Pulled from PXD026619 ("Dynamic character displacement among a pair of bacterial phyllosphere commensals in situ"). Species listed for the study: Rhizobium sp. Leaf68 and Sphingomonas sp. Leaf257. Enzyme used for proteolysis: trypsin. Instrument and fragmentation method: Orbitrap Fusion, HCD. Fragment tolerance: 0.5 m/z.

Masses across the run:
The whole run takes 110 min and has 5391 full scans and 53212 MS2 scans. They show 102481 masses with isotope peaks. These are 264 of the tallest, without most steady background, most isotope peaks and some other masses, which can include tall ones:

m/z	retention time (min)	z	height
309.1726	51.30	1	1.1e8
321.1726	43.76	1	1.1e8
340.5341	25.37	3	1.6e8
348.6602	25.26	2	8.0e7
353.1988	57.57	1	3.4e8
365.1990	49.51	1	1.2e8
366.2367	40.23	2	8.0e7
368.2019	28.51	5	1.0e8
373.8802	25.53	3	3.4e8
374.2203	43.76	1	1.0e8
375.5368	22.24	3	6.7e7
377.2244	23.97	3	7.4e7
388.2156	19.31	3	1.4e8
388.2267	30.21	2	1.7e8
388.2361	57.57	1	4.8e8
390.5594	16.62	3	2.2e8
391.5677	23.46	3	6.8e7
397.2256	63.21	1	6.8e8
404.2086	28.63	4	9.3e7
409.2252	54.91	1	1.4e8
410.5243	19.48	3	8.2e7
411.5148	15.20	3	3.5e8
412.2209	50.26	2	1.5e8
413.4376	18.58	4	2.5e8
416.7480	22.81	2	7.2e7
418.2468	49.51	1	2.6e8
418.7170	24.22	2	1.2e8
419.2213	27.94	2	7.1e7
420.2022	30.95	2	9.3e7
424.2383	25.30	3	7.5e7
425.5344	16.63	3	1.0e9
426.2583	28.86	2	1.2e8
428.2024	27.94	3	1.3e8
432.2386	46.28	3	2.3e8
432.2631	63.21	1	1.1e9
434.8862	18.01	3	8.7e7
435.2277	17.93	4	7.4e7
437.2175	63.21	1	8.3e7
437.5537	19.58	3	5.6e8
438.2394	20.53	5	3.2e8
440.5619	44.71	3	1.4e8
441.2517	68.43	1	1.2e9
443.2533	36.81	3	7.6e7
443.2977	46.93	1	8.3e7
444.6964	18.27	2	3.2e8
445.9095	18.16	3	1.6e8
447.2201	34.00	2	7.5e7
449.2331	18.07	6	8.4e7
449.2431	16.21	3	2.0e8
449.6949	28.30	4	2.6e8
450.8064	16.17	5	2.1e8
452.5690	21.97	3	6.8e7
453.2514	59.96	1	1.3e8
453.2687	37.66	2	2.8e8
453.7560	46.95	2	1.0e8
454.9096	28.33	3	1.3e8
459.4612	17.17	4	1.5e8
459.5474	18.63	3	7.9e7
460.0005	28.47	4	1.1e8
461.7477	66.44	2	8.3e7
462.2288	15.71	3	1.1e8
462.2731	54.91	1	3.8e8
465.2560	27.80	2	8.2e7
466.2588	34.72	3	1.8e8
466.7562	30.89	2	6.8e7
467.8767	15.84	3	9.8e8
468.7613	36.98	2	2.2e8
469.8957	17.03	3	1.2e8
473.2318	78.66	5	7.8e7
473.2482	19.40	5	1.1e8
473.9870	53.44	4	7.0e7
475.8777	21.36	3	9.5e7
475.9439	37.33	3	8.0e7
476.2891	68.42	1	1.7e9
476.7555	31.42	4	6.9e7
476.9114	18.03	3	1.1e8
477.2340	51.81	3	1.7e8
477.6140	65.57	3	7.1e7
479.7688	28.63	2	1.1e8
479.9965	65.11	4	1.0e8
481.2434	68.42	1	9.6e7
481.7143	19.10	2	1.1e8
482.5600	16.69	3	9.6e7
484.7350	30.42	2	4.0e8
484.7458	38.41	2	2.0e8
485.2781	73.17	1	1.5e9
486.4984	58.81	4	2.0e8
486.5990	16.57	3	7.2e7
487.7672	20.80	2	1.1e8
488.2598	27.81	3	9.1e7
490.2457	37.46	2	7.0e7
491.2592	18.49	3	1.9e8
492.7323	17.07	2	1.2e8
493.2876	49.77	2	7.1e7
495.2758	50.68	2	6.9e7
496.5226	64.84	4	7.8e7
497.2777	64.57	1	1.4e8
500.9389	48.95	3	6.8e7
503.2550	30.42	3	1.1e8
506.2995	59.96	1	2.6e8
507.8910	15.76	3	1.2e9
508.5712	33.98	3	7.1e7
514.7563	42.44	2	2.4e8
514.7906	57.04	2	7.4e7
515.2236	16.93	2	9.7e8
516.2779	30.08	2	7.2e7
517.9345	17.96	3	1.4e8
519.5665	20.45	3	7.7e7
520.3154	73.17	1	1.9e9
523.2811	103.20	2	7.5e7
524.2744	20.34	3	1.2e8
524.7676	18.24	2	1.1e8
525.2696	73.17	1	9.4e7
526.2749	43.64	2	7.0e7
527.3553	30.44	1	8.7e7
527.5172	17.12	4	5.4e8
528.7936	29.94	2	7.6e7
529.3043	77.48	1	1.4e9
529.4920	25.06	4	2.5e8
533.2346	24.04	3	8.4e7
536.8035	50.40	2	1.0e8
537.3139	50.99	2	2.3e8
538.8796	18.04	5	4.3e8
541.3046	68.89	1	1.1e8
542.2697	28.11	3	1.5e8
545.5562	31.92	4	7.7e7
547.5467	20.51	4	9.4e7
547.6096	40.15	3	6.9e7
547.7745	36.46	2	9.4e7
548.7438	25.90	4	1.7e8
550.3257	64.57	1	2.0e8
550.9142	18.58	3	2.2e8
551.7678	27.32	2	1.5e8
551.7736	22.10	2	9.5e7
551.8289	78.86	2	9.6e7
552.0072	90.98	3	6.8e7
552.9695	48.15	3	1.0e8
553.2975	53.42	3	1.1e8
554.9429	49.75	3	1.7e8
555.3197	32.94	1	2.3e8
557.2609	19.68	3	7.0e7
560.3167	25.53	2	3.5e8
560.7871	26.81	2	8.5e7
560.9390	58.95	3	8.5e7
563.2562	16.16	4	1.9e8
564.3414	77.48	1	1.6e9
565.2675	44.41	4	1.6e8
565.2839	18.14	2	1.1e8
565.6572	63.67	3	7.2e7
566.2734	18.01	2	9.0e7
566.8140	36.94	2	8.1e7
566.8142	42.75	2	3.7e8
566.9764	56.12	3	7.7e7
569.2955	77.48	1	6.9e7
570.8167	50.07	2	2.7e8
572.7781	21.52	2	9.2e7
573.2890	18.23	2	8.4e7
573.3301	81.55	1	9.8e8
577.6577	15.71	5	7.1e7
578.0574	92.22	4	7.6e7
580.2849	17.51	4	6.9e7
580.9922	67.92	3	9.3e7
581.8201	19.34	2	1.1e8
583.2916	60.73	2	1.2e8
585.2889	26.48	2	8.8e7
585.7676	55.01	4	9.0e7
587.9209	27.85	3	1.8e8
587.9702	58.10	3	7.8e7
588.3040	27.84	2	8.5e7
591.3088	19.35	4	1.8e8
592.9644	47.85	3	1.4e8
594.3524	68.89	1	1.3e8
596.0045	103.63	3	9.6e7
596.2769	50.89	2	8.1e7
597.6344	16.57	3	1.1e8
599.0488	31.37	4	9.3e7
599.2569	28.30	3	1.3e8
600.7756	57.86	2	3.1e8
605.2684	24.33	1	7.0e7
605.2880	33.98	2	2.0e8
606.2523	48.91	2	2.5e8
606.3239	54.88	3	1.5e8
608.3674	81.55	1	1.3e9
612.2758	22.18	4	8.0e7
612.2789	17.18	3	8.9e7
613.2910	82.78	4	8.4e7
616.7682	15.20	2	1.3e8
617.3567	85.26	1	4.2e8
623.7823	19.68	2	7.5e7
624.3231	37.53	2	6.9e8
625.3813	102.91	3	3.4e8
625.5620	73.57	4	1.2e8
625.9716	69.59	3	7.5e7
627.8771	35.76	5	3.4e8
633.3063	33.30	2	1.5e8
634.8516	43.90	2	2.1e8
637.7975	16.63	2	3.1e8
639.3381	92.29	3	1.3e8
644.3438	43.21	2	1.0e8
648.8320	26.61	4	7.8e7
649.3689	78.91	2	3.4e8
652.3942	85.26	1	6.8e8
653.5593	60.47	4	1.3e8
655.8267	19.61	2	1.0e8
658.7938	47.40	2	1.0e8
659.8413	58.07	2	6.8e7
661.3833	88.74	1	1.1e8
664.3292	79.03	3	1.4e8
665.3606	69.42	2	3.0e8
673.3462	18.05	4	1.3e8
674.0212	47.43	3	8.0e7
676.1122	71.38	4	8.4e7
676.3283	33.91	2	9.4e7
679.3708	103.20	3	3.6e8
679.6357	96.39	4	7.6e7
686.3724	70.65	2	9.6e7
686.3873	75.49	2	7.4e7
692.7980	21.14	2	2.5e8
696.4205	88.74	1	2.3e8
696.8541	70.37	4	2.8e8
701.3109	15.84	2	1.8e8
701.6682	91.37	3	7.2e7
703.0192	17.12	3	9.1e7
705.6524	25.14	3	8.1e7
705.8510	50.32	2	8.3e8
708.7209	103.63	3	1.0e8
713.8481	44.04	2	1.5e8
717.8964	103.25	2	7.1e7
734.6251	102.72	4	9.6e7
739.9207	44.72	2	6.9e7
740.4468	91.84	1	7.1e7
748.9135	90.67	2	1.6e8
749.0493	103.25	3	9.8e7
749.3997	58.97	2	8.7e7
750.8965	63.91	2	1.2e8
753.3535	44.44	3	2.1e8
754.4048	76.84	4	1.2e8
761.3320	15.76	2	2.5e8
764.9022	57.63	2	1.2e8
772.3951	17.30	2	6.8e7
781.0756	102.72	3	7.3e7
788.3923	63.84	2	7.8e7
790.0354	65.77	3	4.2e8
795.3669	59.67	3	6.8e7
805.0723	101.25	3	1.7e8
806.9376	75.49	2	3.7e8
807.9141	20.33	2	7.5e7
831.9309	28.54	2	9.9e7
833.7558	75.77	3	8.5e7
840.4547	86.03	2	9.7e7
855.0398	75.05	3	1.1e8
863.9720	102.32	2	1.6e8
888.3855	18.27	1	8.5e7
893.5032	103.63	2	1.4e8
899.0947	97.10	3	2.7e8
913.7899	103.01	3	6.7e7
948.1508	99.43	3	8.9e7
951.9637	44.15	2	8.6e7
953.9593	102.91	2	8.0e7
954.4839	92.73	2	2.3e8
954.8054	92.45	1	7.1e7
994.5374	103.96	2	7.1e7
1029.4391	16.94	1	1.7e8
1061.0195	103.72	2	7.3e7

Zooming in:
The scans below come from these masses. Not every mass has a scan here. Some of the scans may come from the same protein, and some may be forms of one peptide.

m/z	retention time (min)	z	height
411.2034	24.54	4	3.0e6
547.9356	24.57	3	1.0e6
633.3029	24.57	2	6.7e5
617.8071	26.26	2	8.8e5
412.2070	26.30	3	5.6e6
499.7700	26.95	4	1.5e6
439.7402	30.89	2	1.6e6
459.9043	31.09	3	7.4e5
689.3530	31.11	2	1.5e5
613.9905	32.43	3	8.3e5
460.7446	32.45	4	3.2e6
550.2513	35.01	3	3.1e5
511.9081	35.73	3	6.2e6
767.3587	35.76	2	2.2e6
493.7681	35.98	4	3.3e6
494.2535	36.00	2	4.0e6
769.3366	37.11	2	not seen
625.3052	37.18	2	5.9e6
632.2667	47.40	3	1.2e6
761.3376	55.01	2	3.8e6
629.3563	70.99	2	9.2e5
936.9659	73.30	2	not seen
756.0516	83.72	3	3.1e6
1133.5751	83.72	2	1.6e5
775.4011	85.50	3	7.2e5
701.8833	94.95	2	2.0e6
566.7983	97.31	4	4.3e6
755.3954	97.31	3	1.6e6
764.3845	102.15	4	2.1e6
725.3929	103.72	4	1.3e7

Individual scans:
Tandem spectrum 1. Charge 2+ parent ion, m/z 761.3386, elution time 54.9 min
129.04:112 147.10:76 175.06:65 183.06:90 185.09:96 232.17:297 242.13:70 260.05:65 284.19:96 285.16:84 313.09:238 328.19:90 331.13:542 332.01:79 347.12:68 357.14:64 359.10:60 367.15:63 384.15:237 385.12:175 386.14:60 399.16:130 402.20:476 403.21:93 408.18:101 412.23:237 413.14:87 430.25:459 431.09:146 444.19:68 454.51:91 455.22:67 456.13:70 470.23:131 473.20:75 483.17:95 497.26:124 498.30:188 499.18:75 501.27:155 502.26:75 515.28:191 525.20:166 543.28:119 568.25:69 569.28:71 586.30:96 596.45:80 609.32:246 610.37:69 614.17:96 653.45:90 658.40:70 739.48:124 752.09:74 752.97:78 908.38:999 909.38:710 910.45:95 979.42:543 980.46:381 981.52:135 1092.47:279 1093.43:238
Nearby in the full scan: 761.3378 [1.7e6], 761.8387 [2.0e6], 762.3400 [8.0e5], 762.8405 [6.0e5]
First choice: AGSDVIAPSDMMDGR [99%]
Ions assigned: [(129.04, "b2"), (175.06, "y1"), (232.17, "y2"), (313.09, "b4-H2O"), (331.13, "b4"), (347.12, "y3"), (402.20, "a5"), (412.23, "b5-H2O"), (413.14, "b5-H2O M+1"), (430.25, "b5"), (431.09, "b5 M+1"), (515.28, "a6"), (525.20, "b6-H2O"), (543.28, "b6"), (586.30, "a7"), (596.45, "y11²⁺ or b7-H2O"), (609.32, "y5"), (610.37, "y5 M+1"), (908.38, "y8"), (909.38, "y8 M+1"), (979.42, "y9"), (980.46, "y9 M+1"), (1092.47, "y10"), (1093.43, "y10 M+1")]

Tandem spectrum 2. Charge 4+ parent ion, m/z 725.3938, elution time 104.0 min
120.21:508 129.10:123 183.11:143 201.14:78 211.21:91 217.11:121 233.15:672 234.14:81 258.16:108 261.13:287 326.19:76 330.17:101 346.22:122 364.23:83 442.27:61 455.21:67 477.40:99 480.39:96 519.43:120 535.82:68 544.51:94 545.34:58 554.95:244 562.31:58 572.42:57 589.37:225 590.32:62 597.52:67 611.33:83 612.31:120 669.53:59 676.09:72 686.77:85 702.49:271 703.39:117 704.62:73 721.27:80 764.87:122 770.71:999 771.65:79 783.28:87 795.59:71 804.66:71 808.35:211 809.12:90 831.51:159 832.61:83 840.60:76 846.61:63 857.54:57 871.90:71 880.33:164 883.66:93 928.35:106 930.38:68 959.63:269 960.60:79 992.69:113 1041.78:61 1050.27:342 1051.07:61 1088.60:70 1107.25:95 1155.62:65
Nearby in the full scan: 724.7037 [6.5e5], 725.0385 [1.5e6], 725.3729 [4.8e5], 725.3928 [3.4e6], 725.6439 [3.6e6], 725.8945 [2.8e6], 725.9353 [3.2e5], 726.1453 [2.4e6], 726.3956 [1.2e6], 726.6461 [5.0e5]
First choice: LFTDLPLDEIARLEALEGAEINEAKK [99%]
Ions assigned: [(120.21, "immonium F"), (129.10, "y1-H2O"), (233.15, "a2"), (258.16, "y2-NH3"), (261.13, "b2"), (346.22, "y3"), (477.40, "b4"), (480.39, "y9²⁺"), (589.37, "y5"), (669.53, "b6-H2O"), (702.49, "y6"), (703.39, "y6 M+1"), (721.27, "p-H2O⁴⁺"), (770.71, "y21³⁺"), (808.35, "y22³⁺"), (831.51, "y7"), (832.61, "y7 M+1"), (846.61, "y23³⁺"), (871.90, "y16²⁺"), (880.33, "y24³⁺"), (928.35, "y17²⁺"), (959.63, "y9"), (960.60, "y9 M+1"), (992.69, "y18²⁺"), (1050.27, "y19²⁺"), (1088.60, "y10")]

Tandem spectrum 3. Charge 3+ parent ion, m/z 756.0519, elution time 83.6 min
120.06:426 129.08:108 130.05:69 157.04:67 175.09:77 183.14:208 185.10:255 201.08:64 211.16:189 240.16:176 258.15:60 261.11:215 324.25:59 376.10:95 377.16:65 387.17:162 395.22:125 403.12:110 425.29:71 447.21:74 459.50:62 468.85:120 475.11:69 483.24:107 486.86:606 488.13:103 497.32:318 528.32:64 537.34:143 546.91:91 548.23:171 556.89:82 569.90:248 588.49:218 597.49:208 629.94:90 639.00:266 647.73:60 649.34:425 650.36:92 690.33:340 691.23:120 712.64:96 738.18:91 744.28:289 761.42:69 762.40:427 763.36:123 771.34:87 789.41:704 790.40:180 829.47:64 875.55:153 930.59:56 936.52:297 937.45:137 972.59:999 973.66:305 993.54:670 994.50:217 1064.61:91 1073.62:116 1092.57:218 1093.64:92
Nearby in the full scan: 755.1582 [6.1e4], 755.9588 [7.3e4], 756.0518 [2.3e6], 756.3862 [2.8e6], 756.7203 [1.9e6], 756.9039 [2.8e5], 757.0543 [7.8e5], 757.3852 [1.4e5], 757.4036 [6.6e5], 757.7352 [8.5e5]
First choice: RMDGTEVFGVTTPLITTADGGK [99%]
Ions assigned: [(120.06, "immonium F"), (129.08, "a1 or y1-H2O"), (261.11, "y3"), (376.10, "y4"), (395.22, "b7²⁺"), (403.12, "b3"), (447.21, "y5"), (468.85, "b8²⁺"), (486.86, "y10²⁺"), (497.32, "b9²⁺"), (528.32, "y11-H2O²⁺"), (537.34, "y11²⁺"), (546.91, "b10²⁺"), (548.23, "y6"), (597.49, "b11²⁺"), (639.00, "b12-H2O²⁺"), (647.73, "b12²⁺"), (649.34, "y7"), (650.36, "y7 M+1"), (690.33, "b6"), (691.23, "b6 M+1"), (761.42, "a7"), (762.40, "y8"), (763.36, "y8 M+1"), (771.34, "b7-H2O"), (789.41, "b7"), (790.40, "b7 M+1"), (875.55, "y9"), (936.52, "b8"), (937.45, "b8 M+1"), (972.59, "y10"), (973.66, "y10 M+1"), (993.54, "b9"), (994.50, "b9 M+1"), (1064.61, "a10"), (1073.62, "y11"), (1092.57, "b10"), (1093.64, "b10 M+1")]

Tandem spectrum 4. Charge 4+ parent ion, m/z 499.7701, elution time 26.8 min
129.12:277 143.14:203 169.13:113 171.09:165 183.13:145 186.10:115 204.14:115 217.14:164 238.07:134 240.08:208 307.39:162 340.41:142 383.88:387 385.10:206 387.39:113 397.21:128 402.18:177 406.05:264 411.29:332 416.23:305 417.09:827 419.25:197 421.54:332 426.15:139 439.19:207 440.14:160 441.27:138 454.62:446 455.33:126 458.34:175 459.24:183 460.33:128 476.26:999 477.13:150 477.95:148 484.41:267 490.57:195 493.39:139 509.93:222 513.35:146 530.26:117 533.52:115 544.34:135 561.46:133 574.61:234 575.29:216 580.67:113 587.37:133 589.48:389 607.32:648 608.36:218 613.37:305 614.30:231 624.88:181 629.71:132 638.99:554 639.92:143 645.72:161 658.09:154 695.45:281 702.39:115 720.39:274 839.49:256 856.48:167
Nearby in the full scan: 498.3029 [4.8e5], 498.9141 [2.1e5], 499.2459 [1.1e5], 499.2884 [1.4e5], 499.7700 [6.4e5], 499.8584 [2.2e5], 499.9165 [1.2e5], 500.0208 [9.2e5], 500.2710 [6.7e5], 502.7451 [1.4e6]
First choice: RMQQTGHKPIVLMGGGTGK [99%]
Ions assigned: [(129.12, "a1 or y1-H2O"), (186.10, "y2-H2O"), (204.14, "y2"), (402.18, "y5-NH3"), (416.23, "b3"), (419.25, "y5"), (459.24, "y6-NH3"), (476.26, "y6"), (477.13, "y6 M+1"), (484.41, "b8²⁺"), (544.34, "b4"), (589.48, "b10²⁺"), (607.32, "y7"), (608.36, "y7 M+1"), (638.99, "b11²⁺"), (695.45, "b12²⁺"), (702.39, "b6"), (720.39, "y8"), (839.49, "b7")]

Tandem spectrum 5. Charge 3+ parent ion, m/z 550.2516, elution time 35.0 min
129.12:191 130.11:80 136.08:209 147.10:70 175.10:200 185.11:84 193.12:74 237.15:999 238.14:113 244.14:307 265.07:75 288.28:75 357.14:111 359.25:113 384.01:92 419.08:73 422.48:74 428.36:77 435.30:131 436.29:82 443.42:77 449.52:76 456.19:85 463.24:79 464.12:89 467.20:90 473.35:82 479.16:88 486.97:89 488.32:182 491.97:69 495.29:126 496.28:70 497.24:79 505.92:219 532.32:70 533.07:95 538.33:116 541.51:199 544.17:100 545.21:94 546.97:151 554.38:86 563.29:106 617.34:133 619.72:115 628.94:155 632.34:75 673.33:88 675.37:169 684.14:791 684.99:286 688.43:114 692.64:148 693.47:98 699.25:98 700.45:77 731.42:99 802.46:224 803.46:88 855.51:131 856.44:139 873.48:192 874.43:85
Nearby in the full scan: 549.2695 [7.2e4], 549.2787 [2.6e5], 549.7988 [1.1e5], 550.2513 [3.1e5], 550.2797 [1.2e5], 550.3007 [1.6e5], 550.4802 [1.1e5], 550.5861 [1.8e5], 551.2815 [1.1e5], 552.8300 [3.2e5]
First choice: TYQMDHANAEEALR [99%]
Ions assigned: [(136.08, "immonium Y"), (175.10, "y1"), (237.15, "a2"), (265.07, "b2"), (288.28, "y2"), (359.25, "y3"), (428.36, "y8-H2O²⁺"), (488.32, "y4"), (505.92, "y9²⁺"), (563.29, "y10²⁺"), (617.34, "y5"), (628.94, "y11²⁺"), (684.14, "y12-H2O²⁺"), (688.43, "y6"), (802.46, "y7"), (803.46, "y7 M+1"), (856.44, "y8-NH3"), (873.48, "y8"), (874.43, "y8 M+1")]

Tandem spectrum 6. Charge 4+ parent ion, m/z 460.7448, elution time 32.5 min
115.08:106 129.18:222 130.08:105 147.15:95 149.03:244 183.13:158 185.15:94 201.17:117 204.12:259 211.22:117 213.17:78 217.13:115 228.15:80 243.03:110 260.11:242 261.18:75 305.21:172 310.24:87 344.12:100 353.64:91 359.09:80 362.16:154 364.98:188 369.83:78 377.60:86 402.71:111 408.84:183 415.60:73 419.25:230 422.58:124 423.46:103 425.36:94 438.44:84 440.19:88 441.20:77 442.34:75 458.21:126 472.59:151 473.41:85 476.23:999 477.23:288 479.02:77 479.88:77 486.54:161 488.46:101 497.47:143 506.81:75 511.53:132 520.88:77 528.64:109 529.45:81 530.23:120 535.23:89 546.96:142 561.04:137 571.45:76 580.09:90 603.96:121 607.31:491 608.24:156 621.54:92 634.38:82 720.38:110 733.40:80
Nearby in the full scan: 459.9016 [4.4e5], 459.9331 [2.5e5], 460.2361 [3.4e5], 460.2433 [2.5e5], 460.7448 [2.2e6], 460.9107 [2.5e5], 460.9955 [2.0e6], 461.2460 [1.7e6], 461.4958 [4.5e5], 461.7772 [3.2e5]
Relative to scan 4, this peptide measures about 156.10 Da lighter. Shared peaks include scan 4's y2, y5, y6, y7 and y8. Shifted by that mass, divided by the ion's charge: that scan's b3 to 260.11 (b2 here), b10²⁺ to 511.53 (b9²⁺ here), b11²⁺ to 561.04 (b10²⁺ here).
First choice: MQQTGHKPIVLMGGGTGK [99%]
Ions assigned: [(147.15, "y1"), (204.12, "y2"), (260.11, "b2"), (305.21, "y3"), (362.16, "y4"), (419.25, "y5"), (476.23, "y6"), (477.23, "y6 M+1"), (511.53, "b9²⁺"), (561.04, "b10²⁺"), (607.31, "y7"), (608.24, "y7 M+1"), (720.38, "y8")]

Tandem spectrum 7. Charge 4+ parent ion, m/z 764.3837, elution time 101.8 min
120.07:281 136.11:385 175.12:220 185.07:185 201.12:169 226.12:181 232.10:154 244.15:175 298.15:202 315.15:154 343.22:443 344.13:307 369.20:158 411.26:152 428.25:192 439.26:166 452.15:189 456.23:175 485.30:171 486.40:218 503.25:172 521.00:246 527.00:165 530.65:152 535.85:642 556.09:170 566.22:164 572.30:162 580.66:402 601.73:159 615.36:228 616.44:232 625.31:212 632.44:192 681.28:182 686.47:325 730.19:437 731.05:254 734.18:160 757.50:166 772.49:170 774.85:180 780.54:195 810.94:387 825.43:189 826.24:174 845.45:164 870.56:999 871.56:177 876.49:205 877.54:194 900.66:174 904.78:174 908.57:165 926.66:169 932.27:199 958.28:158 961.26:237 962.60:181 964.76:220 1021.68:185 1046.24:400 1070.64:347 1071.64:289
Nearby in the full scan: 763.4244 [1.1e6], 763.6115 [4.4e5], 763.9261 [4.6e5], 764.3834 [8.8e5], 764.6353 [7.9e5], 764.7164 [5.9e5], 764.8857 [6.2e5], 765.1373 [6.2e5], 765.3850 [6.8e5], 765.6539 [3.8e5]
First choice: TRPFIAVDC[Carbamidomethyl]AALPEAIAEDELFGQAHGR [90%]
Ions assigned: [(120.07, "immonium F"), (175.12, "y1"), (232.10, "y2"), (369.20, "y3"), (485.30, "b4-NH3"), (566.22, "b10²⁺"), (580.66, "y16³⁺"), (601.73, "b11²⁺"), (615.36, "b5"), (625.31, "y6"), (686.47, "b6"), (772.49, "y7"), (870.56, "y16²⁺"), (962.60, "y18²⁺")]

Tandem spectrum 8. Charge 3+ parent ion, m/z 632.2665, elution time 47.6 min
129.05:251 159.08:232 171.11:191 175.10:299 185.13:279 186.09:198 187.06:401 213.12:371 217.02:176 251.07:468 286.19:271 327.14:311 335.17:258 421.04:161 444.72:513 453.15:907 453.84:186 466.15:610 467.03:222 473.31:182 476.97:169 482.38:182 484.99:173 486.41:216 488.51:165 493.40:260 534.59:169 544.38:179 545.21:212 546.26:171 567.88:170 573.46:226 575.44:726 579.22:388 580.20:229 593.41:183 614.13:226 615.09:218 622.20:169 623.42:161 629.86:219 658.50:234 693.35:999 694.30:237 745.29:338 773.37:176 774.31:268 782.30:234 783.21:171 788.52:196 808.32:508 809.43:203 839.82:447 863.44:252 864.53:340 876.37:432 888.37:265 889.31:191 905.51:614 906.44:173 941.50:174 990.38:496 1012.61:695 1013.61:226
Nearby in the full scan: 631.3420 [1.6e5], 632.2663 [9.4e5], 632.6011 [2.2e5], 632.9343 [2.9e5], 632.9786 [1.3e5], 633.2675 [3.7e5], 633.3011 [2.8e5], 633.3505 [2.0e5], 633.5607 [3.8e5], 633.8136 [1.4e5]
First choice: TDDGREAMNPDNLMC[Carbamidomethyl]R [99%]
Ions assigned: [(175.10, "y1"), (217.02, "b2"), (335.17, "y2"), (453.15, "y7²⁺"), (466.15, "y3"), (467.03, "y3 M+1"), (544.38, "b10²⁺"), (545.21, "b5"), (579.22, "y4"), (693.35, "y5"), (694.30, "y5 M+1"), (745.29, "b7"), (782.30, "y13²⁺"), (808.32, "y6"), (809.43, "y6 M+1"), (839.82, "y14²⁺"), (876.37, "b8"), (888.37, "y7-NH3 or y15-H2O²⁺"), (905.51, "y7"), (906.44, "y7 M+1"), (990.38, "b9")]

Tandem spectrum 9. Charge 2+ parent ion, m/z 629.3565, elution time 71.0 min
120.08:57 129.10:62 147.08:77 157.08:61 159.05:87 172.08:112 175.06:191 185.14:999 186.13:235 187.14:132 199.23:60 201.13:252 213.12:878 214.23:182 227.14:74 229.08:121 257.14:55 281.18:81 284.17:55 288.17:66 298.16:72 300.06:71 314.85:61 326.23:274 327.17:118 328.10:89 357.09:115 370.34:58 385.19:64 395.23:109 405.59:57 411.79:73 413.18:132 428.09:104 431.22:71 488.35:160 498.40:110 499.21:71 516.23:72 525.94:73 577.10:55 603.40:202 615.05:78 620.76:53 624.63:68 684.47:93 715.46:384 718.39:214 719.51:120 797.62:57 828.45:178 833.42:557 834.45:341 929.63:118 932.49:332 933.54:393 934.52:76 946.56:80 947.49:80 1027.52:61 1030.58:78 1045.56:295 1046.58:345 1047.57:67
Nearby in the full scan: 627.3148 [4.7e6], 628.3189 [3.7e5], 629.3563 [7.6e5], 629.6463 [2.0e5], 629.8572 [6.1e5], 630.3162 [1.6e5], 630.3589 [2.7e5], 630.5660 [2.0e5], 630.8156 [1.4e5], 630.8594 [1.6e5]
First choice: VLLVDDDTVLR [99%]
Ions assigned: [(157.08, "y1-H2O"), (175.06, "y1"), (185.14, "a2"), (213.12, "b2"), (288.17, "y2"), (326.23, "b3"), (370.34, "y3-NH3"), (488.35, "y4"), (603.40, "y5"), (718.39, "y6"), (719.51, "y6 M+1"), (833.42, "y7"), (834.45, "y7 M+1"), (932.49, "y8"), (1027.52, "y9-H2O"), (1045.56, "y9")]

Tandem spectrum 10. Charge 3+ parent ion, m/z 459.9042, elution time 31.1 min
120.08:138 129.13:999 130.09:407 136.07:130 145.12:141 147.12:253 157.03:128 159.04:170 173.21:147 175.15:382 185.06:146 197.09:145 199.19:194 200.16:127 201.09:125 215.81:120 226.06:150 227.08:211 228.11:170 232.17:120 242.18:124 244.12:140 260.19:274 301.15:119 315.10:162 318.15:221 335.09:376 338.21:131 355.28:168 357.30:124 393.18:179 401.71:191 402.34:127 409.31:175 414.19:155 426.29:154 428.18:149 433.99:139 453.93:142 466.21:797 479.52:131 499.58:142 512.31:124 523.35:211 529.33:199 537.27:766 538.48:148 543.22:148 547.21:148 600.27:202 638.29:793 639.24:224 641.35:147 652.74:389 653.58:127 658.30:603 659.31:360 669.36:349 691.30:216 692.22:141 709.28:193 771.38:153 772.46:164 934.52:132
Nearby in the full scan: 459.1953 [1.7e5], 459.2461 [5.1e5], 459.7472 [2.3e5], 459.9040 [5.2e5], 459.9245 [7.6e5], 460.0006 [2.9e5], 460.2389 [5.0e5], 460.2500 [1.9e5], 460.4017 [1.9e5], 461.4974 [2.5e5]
First choice: KILANEATAMC[Carbamidomethyl]R [99%]
Ions assigned: [(175.15, "y1"), (242.18, "b2"), (318.15, "y2-NH3"), (335.09, "y2"), (338.21, "b3-NH3"), (355.28, "b3 or y6²⁺"), (409.31, "b4-NH3"), (426.29, "b4"), (453.93, "p-H2O³⁺"), (466.21, "y3"), (512.31, "y9²⁺"), (523.35, "b5-NH3"), (537.27, "y4"), (638.29, "y5"), (639.24, "y5 M+1"), (669.36, "b6"), (709.28, "y6")]

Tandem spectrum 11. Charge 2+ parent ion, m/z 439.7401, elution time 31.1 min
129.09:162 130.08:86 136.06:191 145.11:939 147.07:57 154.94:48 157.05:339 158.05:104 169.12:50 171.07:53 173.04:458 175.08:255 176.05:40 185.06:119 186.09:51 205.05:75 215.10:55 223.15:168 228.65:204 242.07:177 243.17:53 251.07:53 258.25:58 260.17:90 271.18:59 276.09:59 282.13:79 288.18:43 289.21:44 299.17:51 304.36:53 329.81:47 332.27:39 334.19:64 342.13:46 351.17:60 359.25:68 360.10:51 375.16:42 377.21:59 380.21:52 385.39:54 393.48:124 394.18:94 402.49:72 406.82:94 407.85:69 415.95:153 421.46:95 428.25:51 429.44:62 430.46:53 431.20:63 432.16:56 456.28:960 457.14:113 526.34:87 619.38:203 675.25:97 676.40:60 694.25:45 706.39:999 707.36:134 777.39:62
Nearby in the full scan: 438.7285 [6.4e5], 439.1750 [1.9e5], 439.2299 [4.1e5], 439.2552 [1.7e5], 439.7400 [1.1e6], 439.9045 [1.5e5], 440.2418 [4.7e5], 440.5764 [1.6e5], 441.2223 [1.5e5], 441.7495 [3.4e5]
First choice: TASYPALR [98%]
Ions assigned: [(136.06, "immonium Y"), (145.11, "a2"), (157.05, "y1-H2O"), (173.04, "b2"), (175.08, "y1"), (228.65, "y4²⁺"), (242.07, "b3-H2O"), (260.17, "b3"), (271.18, "y2-NH3"), (288.18, "y2"), (359.25, "y3"), (456.28, "y4"), (457.14, "y4 M+1"), (619.38, "y5"), (706.39, "y6"), (707.36, "y6 M+1"), (777.39, "y7")]

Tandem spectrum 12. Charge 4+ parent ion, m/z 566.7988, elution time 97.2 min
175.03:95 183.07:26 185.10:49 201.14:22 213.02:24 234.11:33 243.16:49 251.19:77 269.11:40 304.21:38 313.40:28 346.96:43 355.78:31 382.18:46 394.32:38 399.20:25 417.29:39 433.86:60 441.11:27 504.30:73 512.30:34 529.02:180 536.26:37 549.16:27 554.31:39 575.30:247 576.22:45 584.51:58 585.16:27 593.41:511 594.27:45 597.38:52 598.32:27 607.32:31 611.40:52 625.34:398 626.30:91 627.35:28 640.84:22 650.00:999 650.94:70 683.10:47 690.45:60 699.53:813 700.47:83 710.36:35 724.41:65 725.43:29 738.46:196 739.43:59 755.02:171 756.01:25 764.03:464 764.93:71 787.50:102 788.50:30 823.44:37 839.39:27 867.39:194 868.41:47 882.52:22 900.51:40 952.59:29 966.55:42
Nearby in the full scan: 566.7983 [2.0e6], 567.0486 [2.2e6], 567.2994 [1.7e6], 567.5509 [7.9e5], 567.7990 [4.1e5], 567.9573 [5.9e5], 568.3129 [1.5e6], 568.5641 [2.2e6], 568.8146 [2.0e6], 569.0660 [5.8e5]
First choice: LHMGDALEVIERLPDASLER [99%]
Ions assigned: [(175.03, "y1"), (251.19, "b2"), (304.21, "y2"), (382.18, "b3"), (417.29, "y3"), (504.30, "y4"), (529.02, "y9²⁺"), (536.26, "b5-H2O"), (554.31, "b5"), (575.30, "y5"), (576.22, "y5 M+1"), (593.41, "y10²⁺"), (607.32, "b6-H2O"), (625.34, "b6"), (626.30, "b6 M+1"), (650.00, "y11²⁺"), (699.53, "y12²⁺"), (738.46, "b7"), (755.02, "y13-H2O²⁺"), (764.03, "y13²⁺"), (787.50, "y7"), (788.50, "y7 M+1"), (867.39, "b8"), (868.41, "b8 M+1"), (882.52, "y8-H2O"), (900.51, "y8"), (966.55, "b9")]

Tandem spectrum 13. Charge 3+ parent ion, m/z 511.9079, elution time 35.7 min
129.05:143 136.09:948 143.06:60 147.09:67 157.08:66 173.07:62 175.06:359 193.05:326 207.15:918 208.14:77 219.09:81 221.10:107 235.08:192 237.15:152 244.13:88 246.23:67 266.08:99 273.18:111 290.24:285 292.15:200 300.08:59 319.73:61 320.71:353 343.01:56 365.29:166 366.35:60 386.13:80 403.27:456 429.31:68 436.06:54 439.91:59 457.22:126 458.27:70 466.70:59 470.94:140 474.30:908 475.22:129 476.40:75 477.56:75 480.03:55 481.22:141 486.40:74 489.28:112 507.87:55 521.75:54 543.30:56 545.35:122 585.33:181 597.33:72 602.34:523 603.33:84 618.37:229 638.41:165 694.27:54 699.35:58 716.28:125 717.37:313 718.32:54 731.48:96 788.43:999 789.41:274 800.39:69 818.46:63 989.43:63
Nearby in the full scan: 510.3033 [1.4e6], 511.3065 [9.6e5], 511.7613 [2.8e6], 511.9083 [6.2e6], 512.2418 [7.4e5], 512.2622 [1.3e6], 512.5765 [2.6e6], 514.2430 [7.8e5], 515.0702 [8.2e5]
First choice: GYVHQMTDGAALDR [99%]
Ions assigned: [(136.09, "immonium Y"), (157.08, "y1-H2O"), (175.06, "y1"), (193.05, "a2"), (221.10, "b2"), (273.18, "y2-NH3 or y5²⁺"), (290.24, "y2"), (292.15, "a3"), (386.13, "y3-NH3"), (403.27, "y3"), (457.22, "b4"), (474.30, "y4"), (521.75, "b10-H2O²⁺"), (545.35, "y5"), (585.33, "b5"), (602.34, "y6"), (603.33, "y6 M+1"), (716.28, "b6"), (717.37, "y7"), (718.32, "y7 M+1"), (818.46, "y8"), (989.43, "b9")]

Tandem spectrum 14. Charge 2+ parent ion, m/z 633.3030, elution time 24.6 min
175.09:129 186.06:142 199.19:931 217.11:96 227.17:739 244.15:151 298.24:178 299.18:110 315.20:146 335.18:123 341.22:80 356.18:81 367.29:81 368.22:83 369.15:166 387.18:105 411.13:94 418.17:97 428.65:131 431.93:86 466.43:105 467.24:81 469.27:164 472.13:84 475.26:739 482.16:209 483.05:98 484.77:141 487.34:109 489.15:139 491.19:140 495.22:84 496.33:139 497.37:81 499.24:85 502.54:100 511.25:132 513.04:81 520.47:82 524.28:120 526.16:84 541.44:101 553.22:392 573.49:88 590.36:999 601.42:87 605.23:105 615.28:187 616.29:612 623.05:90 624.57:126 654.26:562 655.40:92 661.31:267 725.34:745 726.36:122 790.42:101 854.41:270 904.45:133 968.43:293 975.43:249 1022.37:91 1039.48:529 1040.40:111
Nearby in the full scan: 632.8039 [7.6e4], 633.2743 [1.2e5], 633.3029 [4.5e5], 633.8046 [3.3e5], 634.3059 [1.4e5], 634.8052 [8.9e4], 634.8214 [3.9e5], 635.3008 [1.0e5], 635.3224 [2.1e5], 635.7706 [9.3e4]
First choice: ILANEATAM[Oxidation]C[Carbamidomethyl]R [99%]
Ions assigned: [(175.09, "y1"), (199.19, "a2"), (227.17, "b2"), (298.24, "b3"), (335.18, "y2"), (482.16, "y3"), (484.77, "y8²⁺"), (520.47, "y9²⁺"), (524.28, "b5-NH3"), (541.44, "b5"), (553.22, "y4"), (624.57, "p-H2O²⁺"), (654.26, "y5"), (655.40, "y5 M+1"), (725.34, "y6"), (726.36, "y6 M+1"), (854.41, "y7"), (968.43, "y8"), (1039.48, "y9"), (1040.40, "y9 M+1")]

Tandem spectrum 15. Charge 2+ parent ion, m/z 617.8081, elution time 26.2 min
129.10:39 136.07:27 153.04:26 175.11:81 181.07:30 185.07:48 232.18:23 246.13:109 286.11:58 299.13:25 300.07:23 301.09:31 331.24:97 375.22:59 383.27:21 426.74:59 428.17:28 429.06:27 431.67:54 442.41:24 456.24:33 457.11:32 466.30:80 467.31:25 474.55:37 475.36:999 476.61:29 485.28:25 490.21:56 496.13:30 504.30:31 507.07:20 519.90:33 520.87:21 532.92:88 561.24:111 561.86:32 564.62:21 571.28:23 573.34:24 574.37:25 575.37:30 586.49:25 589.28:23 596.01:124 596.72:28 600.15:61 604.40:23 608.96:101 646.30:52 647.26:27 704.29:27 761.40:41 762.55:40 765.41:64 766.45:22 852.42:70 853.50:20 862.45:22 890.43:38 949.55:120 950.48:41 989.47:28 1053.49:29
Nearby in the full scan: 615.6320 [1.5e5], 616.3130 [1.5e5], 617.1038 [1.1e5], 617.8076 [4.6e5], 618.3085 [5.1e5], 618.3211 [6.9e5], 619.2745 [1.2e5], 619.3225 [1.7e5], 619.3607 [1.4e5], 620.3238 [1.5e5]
First choice: IGDPSFKDEAR [99%]
Ions assigned: [(153.04, "b2-H2O"), (175.11, "y1"), (246.13, "y2"), (286.11, "b3"), (375.22, "y3"), (426.74, "y7²⁺"), (466.30, "y8-H2O²⁺"), (475.36, "y8²⁺"), (490.21, "y4"), (532.92, "y9²⁺"), (561.24, "y10²⁺"), (589.28, "a6"), (608.96, "p-H2O²⁺"), (765.41, "y6"), (766.45, "y6 M+1"), (852.42, "y7"), (853.50, "y7 M+1"), (949.55, "y8"), (950.48, "y8 M+1"), (989.47, "b9")]

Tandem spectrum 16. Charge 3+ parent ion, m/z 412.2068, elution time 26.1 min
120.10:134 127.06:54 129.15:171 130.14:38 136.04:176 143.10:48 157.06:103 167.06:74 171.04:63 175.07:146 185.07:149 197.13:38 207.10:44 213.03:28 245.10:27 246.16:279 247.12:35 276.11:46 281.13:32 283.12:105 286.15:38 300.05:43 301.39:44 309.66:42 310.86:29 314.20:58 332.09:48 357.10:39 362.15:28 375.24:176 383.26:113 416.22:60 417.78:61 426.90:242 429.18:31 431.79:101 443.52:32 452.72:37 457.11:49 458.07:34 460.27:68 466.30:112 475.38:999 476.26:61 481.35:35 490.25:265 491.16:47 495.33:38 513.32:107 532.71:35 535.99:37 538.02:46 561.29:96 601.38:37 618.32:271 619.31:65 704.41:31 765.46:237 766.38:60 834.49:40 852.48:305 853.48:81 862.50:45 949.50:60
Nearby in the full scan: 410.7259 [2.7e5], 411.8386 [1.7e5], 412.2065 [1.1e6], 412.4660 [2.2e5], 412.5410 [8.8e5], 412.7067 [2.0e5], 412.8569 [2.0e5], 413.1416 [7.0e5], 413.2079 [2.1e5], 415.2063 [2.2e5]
The same neutral mass as scan 15, in a different charge state and at about the same time. Shared peaks include that scan's y4, y6, y7, y7²⁺, y8, y8²⁺, y9²⁺ and y10²⁺.
First choice: IGDPSFKDEAR [99%]
Ions assigned: [(120.10, "immonium F"), (143.10, "a2"), (157.06, "y1-H2O"), (171.04, "b2"), (175.07, "y1"), (246.16, "y2"), (286.15, "b3"), (375.24, "y3"), (383.26, "b4 or y6²⁺"), (426.90, "y7²⁺"), (466.30, "y8-H2O²⁺"), (475.38, "y8²⁺"), (490.25, "y4"), (491.16, "y4 M+1"), (495.33, "b9²⁺"), (532.71, "y9²⁺"), (561.29, "y10²⁺"), (618.32, "y5"), (619.31, "y5 M+1"), (765.46, "y6"), (766.38, "y6 M+1"), (852.48, "y7"), (853.48, "y7 M+1"), (949.50, "y8")]

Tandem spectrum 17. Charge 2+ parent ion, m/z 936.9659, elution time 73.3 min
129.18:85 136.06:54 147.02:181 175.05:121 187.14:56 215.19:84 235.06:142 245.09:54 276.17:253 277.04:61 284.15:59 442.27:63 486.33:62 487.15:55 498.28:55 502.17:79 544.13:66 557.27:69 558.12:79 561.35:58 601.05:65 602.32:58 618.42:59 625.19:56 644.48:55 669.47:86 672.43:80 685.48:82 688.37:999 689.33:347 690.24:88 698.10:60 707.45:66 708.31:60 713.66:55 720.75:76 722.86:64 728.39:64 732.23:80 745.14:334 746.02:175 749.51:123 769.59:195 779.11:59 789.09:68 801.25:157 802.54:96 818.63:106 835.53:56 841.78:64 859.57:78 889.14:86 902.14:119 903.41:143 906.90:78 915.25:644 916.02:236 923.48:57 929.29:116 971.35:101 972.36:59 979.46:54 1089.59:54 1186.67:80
First choice: TPADFLTRPADWPETR [75%]
Ions assigned: [(175.05, "y1"), (276.17, "y2"), (486.33, "y8²⁺"), (502.17, "y4"), (688.37, "y5"), (689.33, "y5 M+1"), (728.39, "b7-H2O"), (745.14, "y12²⁺"), (802.54, "y13²⁺"), (971.35, "y8"), (972.36, "y8 M+1")]

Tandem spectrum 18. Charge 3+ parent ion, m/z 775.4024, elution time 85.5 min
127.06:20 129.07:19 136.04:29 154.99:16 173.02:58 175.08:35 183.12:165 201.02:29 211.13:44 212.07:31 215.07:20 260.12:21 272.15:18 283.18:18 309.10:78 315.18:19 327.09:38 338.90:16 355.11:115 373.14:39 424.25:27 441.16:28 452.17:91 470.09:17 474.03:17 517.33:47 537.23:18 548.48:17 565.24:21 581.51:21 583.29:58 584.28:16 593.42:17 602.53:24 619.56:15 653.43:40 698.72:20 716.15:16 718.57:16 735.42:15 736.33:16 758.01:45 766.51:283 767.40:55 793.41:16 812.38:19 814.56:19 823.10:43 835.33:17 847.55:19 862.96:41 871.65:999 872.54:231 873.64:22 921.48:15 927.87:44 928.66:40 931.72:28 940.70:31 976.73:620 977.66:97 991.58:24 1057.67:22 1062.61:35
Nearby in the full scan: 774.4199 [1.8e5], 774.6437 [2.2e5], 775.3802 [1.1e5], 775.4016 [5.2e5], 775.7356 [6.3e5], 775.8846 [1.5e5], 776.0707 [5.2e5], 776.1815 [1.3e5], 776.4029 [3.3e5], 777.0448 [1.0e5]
First choice: EAGDPLPLPERVEQFEGATIR [99%]
Ions assigned: [(173.02, "a2"), (175.08, "y1"), (183.12, "b2-H2O"), (201.02, "b2"), (355.11, "b4-H2O"), (373.14, "b4"), (452.17, "b5-H2O"), (517.33, "y5"), (565.24, "b6-H2O"), (583.29, "b6"), (584.28, "b6 M+1"), (653.43, "y11²⁺"), (766.51, "y13²⁺ or b14²⁺"), (823.10, "y14²⁺"), (871.65, "y15²⁺"), (976.73, "y17²⁺"), (1062.61, "y19²⁺")]

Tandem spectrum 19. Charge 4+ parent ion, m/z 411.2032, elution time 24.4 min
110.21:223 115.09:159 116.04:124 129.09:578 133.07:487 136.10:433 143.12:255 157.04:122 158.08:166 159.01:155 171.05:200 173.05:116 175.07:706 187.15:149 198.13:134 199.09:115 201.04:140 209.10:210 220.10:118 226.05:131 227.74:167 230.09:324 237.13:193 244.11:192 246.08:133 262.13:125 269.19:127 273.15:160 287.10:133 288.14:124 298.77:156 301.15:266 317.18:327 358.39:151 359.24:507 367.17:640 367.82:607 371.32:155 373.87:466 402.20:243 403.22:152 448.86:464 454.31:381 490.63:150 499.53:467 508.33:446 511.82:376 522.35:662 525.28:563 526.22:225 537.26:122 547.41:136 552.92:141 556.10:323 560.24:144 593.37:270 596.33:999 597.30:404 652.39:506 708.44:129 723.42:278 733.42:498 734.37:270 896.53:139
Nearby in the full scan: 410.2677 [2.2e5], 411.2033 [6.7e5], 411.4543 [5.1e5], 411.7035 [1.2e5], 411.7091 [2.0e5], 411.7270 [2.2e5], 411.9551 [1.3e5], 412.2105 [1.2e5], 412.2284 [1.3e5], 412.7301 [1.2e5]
First choice: AGC[Carbamidomethyl]SGVLTYHAAHAAR [99%]
Ions assigned: [(110.21, "immonium H"), (129.09, "b2"), (136.10, "immonium Y"), (158.08, "y1-NH3"), (175.07, "y1"), (227.74, "y4²⁺"), (246.08, "y2"), (298.77, "y6²⁺"), (317.18, "y3"), (367.17, "y7²⁺"), (373.87, "b8²⁺"), (448.86, "y8²⁺"), (454.31, "y4"), (499.53, "y9²⁺"), (525.28, "y5"), (526.22, "y5 M+1"), (556.10, "y10²⁺"), (596.33, "y6"), (597.30, "y6 M+1"), (733.42, "y7"), (896.53, "y8")]

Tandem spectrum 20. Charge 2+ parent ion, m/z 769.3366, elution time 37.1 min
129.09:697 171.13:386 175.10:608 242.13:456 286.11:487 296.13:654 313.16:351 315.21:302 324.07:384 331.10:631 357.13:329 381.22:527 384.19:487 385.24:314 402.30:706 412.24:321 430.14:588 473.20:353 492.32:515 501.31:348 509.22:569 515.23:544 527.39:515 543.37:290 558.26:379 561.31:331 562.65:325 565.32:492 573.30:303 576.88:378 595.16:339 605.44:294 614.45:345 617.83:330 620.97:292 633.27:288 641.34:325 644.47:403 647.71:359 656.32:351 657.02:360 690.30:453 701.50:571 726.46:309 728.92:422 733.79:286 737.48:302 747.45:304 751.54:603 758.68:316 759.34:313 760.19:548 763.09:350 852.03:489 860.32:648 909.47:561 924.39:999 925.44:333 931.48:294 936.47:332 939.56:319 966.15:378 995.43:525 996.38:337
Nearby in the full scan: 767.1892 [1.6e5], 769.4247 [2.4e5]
Relative to scan 1, this peptide measures about 16.00 Da heavier. Recurring here: scan 1's b2, b4, b5, b6 and y1. Moved by the same mass: scan 1's y8 to 924.39, y9 to 995.43.
First choice: AGSDVIAPSDM[Oxidation]MDGR [50%]; AGSDVIAPSDMM[Oxidation]DGR [45%]
Ions assigned under the best match: [(129.09, "b2"), (175.10, "y1"), (313.16, "b4-H2O"), (331.10, "b4"), (430.14, "b5"), (543.37, "b6"), (733.79, "y14²⁺"), (760.19, "p-H2O²⁺"), (924.39, "y8"), (925.44, "y8 M+1"), (995.43, "y9"), (996.38, "y9 M+1")]

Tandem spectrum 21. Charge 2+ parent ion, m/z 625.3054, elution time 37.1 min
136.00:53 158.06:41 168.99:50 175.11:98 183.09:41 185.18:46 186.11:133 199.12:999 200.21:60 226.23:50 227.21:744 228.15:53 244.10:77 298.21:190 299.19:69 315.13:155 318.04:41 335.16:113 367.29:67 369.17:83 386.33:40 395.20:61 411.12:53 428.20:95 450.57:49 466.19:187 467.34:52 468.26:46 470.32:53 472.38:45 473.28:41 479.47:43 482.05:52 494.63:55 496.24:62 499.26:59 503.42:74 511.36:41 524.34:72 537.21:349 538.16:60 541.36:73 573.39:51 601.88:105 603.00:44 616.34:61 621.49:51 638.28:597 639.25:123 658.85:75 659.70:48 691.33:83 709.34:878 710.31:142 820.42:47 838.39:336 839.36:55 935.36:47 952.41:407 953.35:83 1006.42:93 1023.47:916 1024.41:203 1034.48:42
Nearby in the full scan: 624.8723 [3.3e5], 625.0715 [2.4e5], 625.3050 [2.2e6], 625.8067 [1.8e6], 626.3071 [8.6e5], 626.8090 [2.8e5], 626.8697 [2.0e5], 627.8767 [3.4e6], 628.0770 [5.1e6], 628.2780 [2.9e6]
Against scan 14, this peptide measures about 16.00 Da lighter. Shared peaks include scan 14's b2, b3, b5, y1 and y2. Moved by the same mass: scan 14's y3 to 466.19, y4 to 537.21, y5 to 638.28, y6 to 709.34, y7 to 838.39.
First choice: ILANEATAMC[Carbamidomethyl]R [99%]
Ions assigned: [(158.06, "y1-NH3"), (175.11, "y1"), (199.12, "a2"), (227.21, "b2"), (298.21, "b3"), (318.04, "y2-NH3"), (335.16, "y2"), (395.20, "b4-NH3"), (466.19, "y3"), (467.34, "y3 M+1"), (524.34, "b5-NH3"), (537.21, "y4"), (538.16, "y4 M+1"), (541.36, "b5"), (616.34, "p-H2O²⁺"), (638.28, "y5"), (639.25, "y5 M+1"), (691.33, "y6-H2O"), (709.34, "y6"), (710.31, "y6 M+1"), (820.42, "y7-H2O"), (838.39, "y7"), (839.36, "y7 M+1"), (935.36, "y8-NH3"), (952.41, "y8"), (953.35, "y8 M+1"), (1006.42, "y9-NH3"), (1023.47, "y9"), (1024.41, "y9 M+1")]

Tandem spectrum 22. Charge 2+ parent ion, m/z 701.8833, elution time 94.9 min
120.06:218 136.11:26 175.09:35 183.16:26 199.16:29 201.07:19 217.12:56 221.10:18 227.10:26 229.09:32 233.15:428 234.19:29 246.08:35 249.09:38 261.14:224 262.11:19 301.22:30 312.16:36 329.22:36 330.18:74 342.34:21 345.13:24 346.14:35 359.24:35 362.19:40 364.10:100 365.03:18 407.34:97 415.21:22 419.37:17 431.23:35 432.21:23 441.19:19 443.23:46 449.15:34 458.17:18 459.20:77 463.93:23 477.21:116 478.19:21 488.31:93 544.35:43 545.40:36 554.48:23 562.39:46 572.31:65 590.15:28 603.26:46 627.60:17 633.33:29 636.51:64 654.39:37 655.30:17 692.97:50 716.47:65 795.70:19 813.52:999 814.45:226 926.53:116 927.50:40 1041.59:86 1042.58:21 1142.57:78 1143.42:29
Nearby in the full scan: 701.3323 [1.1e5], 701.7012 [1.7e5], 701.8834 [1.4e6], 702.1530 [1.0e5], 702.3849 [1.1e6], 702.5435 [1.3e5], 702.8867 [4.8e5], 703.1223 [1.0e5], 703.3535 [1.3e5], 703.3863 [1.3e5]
First choice: LFTDLPLDEIAR [99%]
Ions assigned: [(120.06, "immonium F"), (175.09, "y1"), (229.09, "y2-NH3"), (233.15, "a2"), (246.08, "y2"), (261.14, "b2"), (359.24, "y3"), (362.19, "b3"), (407.34, "y7²⁺"), (449.15, "a4"), (459.20, "b4-H2O"), (463.93, "y8²⁺"), (477.21, "b4"), (478.19, "b4 M+1"), (488.31, "y4"), (562.39, "a5"), (572.31, "b5-H2O"), (603.26, "y5"), (692.97, "p-H2O²⁺"), (716.47, "y6"), (813.52, "y7"), (814.45, "y7 M+1"), (926.53, "y8"), (927.50, "y8 M+1"), (1041.59, "y9"), (1042.58, "y9 M+1"), (1142.57, "y10"), (1143.42, "y10 M+1")]

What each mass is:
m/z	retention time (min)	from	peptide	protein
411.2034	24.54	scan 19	AGC[Carbamidomethyl]SGVLTYHAAHAAR	hemB
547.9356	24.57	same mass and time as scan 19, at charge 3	AGC[Carbamidomethyl]SGVLTYHAAHAAR	hemB
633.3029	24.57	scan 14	ILANEATAM[Oxidation]C[Carbamidomethyl]R	tyrS
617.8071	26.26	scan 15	IGDPSFKDEAR	tyrS
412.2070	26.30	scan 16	IGDPSFKDEAR	tyrS
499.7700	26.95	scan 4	RMQQTGHKPIVLMGGGTGK	tyrS
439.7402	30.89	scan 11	TASYPALR	hemB
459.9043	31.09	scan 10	KILANEATAMC[Carbamidomethyl]R	tyrS
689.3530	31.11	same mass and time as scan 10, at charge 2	KILANEATAMC[Carbamidomethyl]R	tyrS
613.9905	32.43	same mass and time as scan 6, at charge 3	MQQTGHKPIVLMGGGTGK	tyrS
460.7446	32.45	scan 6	MQQTGHKPIVLMGGGTGK	tyrS
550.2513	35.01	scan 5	TYQMDHANAEEALR	hemB
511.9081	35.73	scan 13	GYVHQMTDGAALDR	tyrS
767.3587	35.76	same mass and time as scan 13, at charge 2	GYVHQMTDGAALDR	tyrS
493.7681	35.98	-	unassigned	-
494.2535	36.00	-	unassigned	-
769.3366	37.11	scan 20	AGSDVIAPSDM[Oxidation]MDGR (site uncertain)	hemB
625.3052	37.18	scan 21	ILANEATAMC[Carbamidomethyl]R	tyrS
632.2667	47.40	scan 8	TDDGREAMNPDNLMC[Carbamidomethyl]R	hemB
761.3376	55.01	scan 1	AGSDVIAPSDMMDGR	hemB
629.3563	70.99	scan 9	VLLVDDDTVLR	Sigma-54 dependent transcriptional regulator (A0ABU5LKP9)
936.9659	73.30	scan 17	TPADFLTRPADWPETR (uncertain)	trmB, if the peptide is right
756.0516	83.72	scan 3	RMDGTEVFGVTTPLITTADGGK	tyrS
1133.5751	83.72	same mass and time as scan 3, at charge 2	RMDGTEVFGVTTPLITTADGGK	tyrS
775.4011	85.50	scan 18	EAGDPLPLPERVEQFEGATIR	Sigma-54 dependent transcriptional regulator (A0ABU5LKP9)
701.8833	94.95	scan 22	LFTDLPLDEIAR	tyrS
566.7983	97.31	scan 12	LHMGDALEVIERLPDASLER	trmB
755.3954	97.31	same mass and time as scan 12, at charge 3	LHMGDALEVIERLPDASLER	trmB
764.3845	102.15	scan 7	TRPFIAVDC[Carbamidomethyl]AALPEAIAEDELFGQAHGR	Sigma-54 dependent transcriptional regulator (A0ABU5LKP9)
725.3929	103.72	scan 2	LFTDLPLDEIARLEALEGAEINEAKK	tyrS

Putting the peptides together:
- Scans 1, 5, 8, 11, 19 and 20: 5 peptides of Delta-aminolevulinic acid dehydratase (hemB, A0ABU5LP77, Sphingomonas sanguinis). These scans cover residues 2-9, 90-105, 162-176, 225-238 and 311-326 of its 330 residues.
- Scans 2, 3, 4, 6, 10, 13, 14, 15, 16, 21 and 22: 9 peptides of Tyrosine--tRNA ligase (tyrS, A0ABU5LNY6, Sphingomonas sanguinis). These scans cover residues 16-29, 62-91, 215-236 and 275-311 of its 409 residues.
- Scans 7, 9 and 18: 3 peptides of Sigma-54 dependent transcriptional regulator (N4G62_00485, A0ABU5LKP9, Sphingomonas sanguinis). These scans cover residues 7-17, 194-221 and 375-395 of its 438 residues.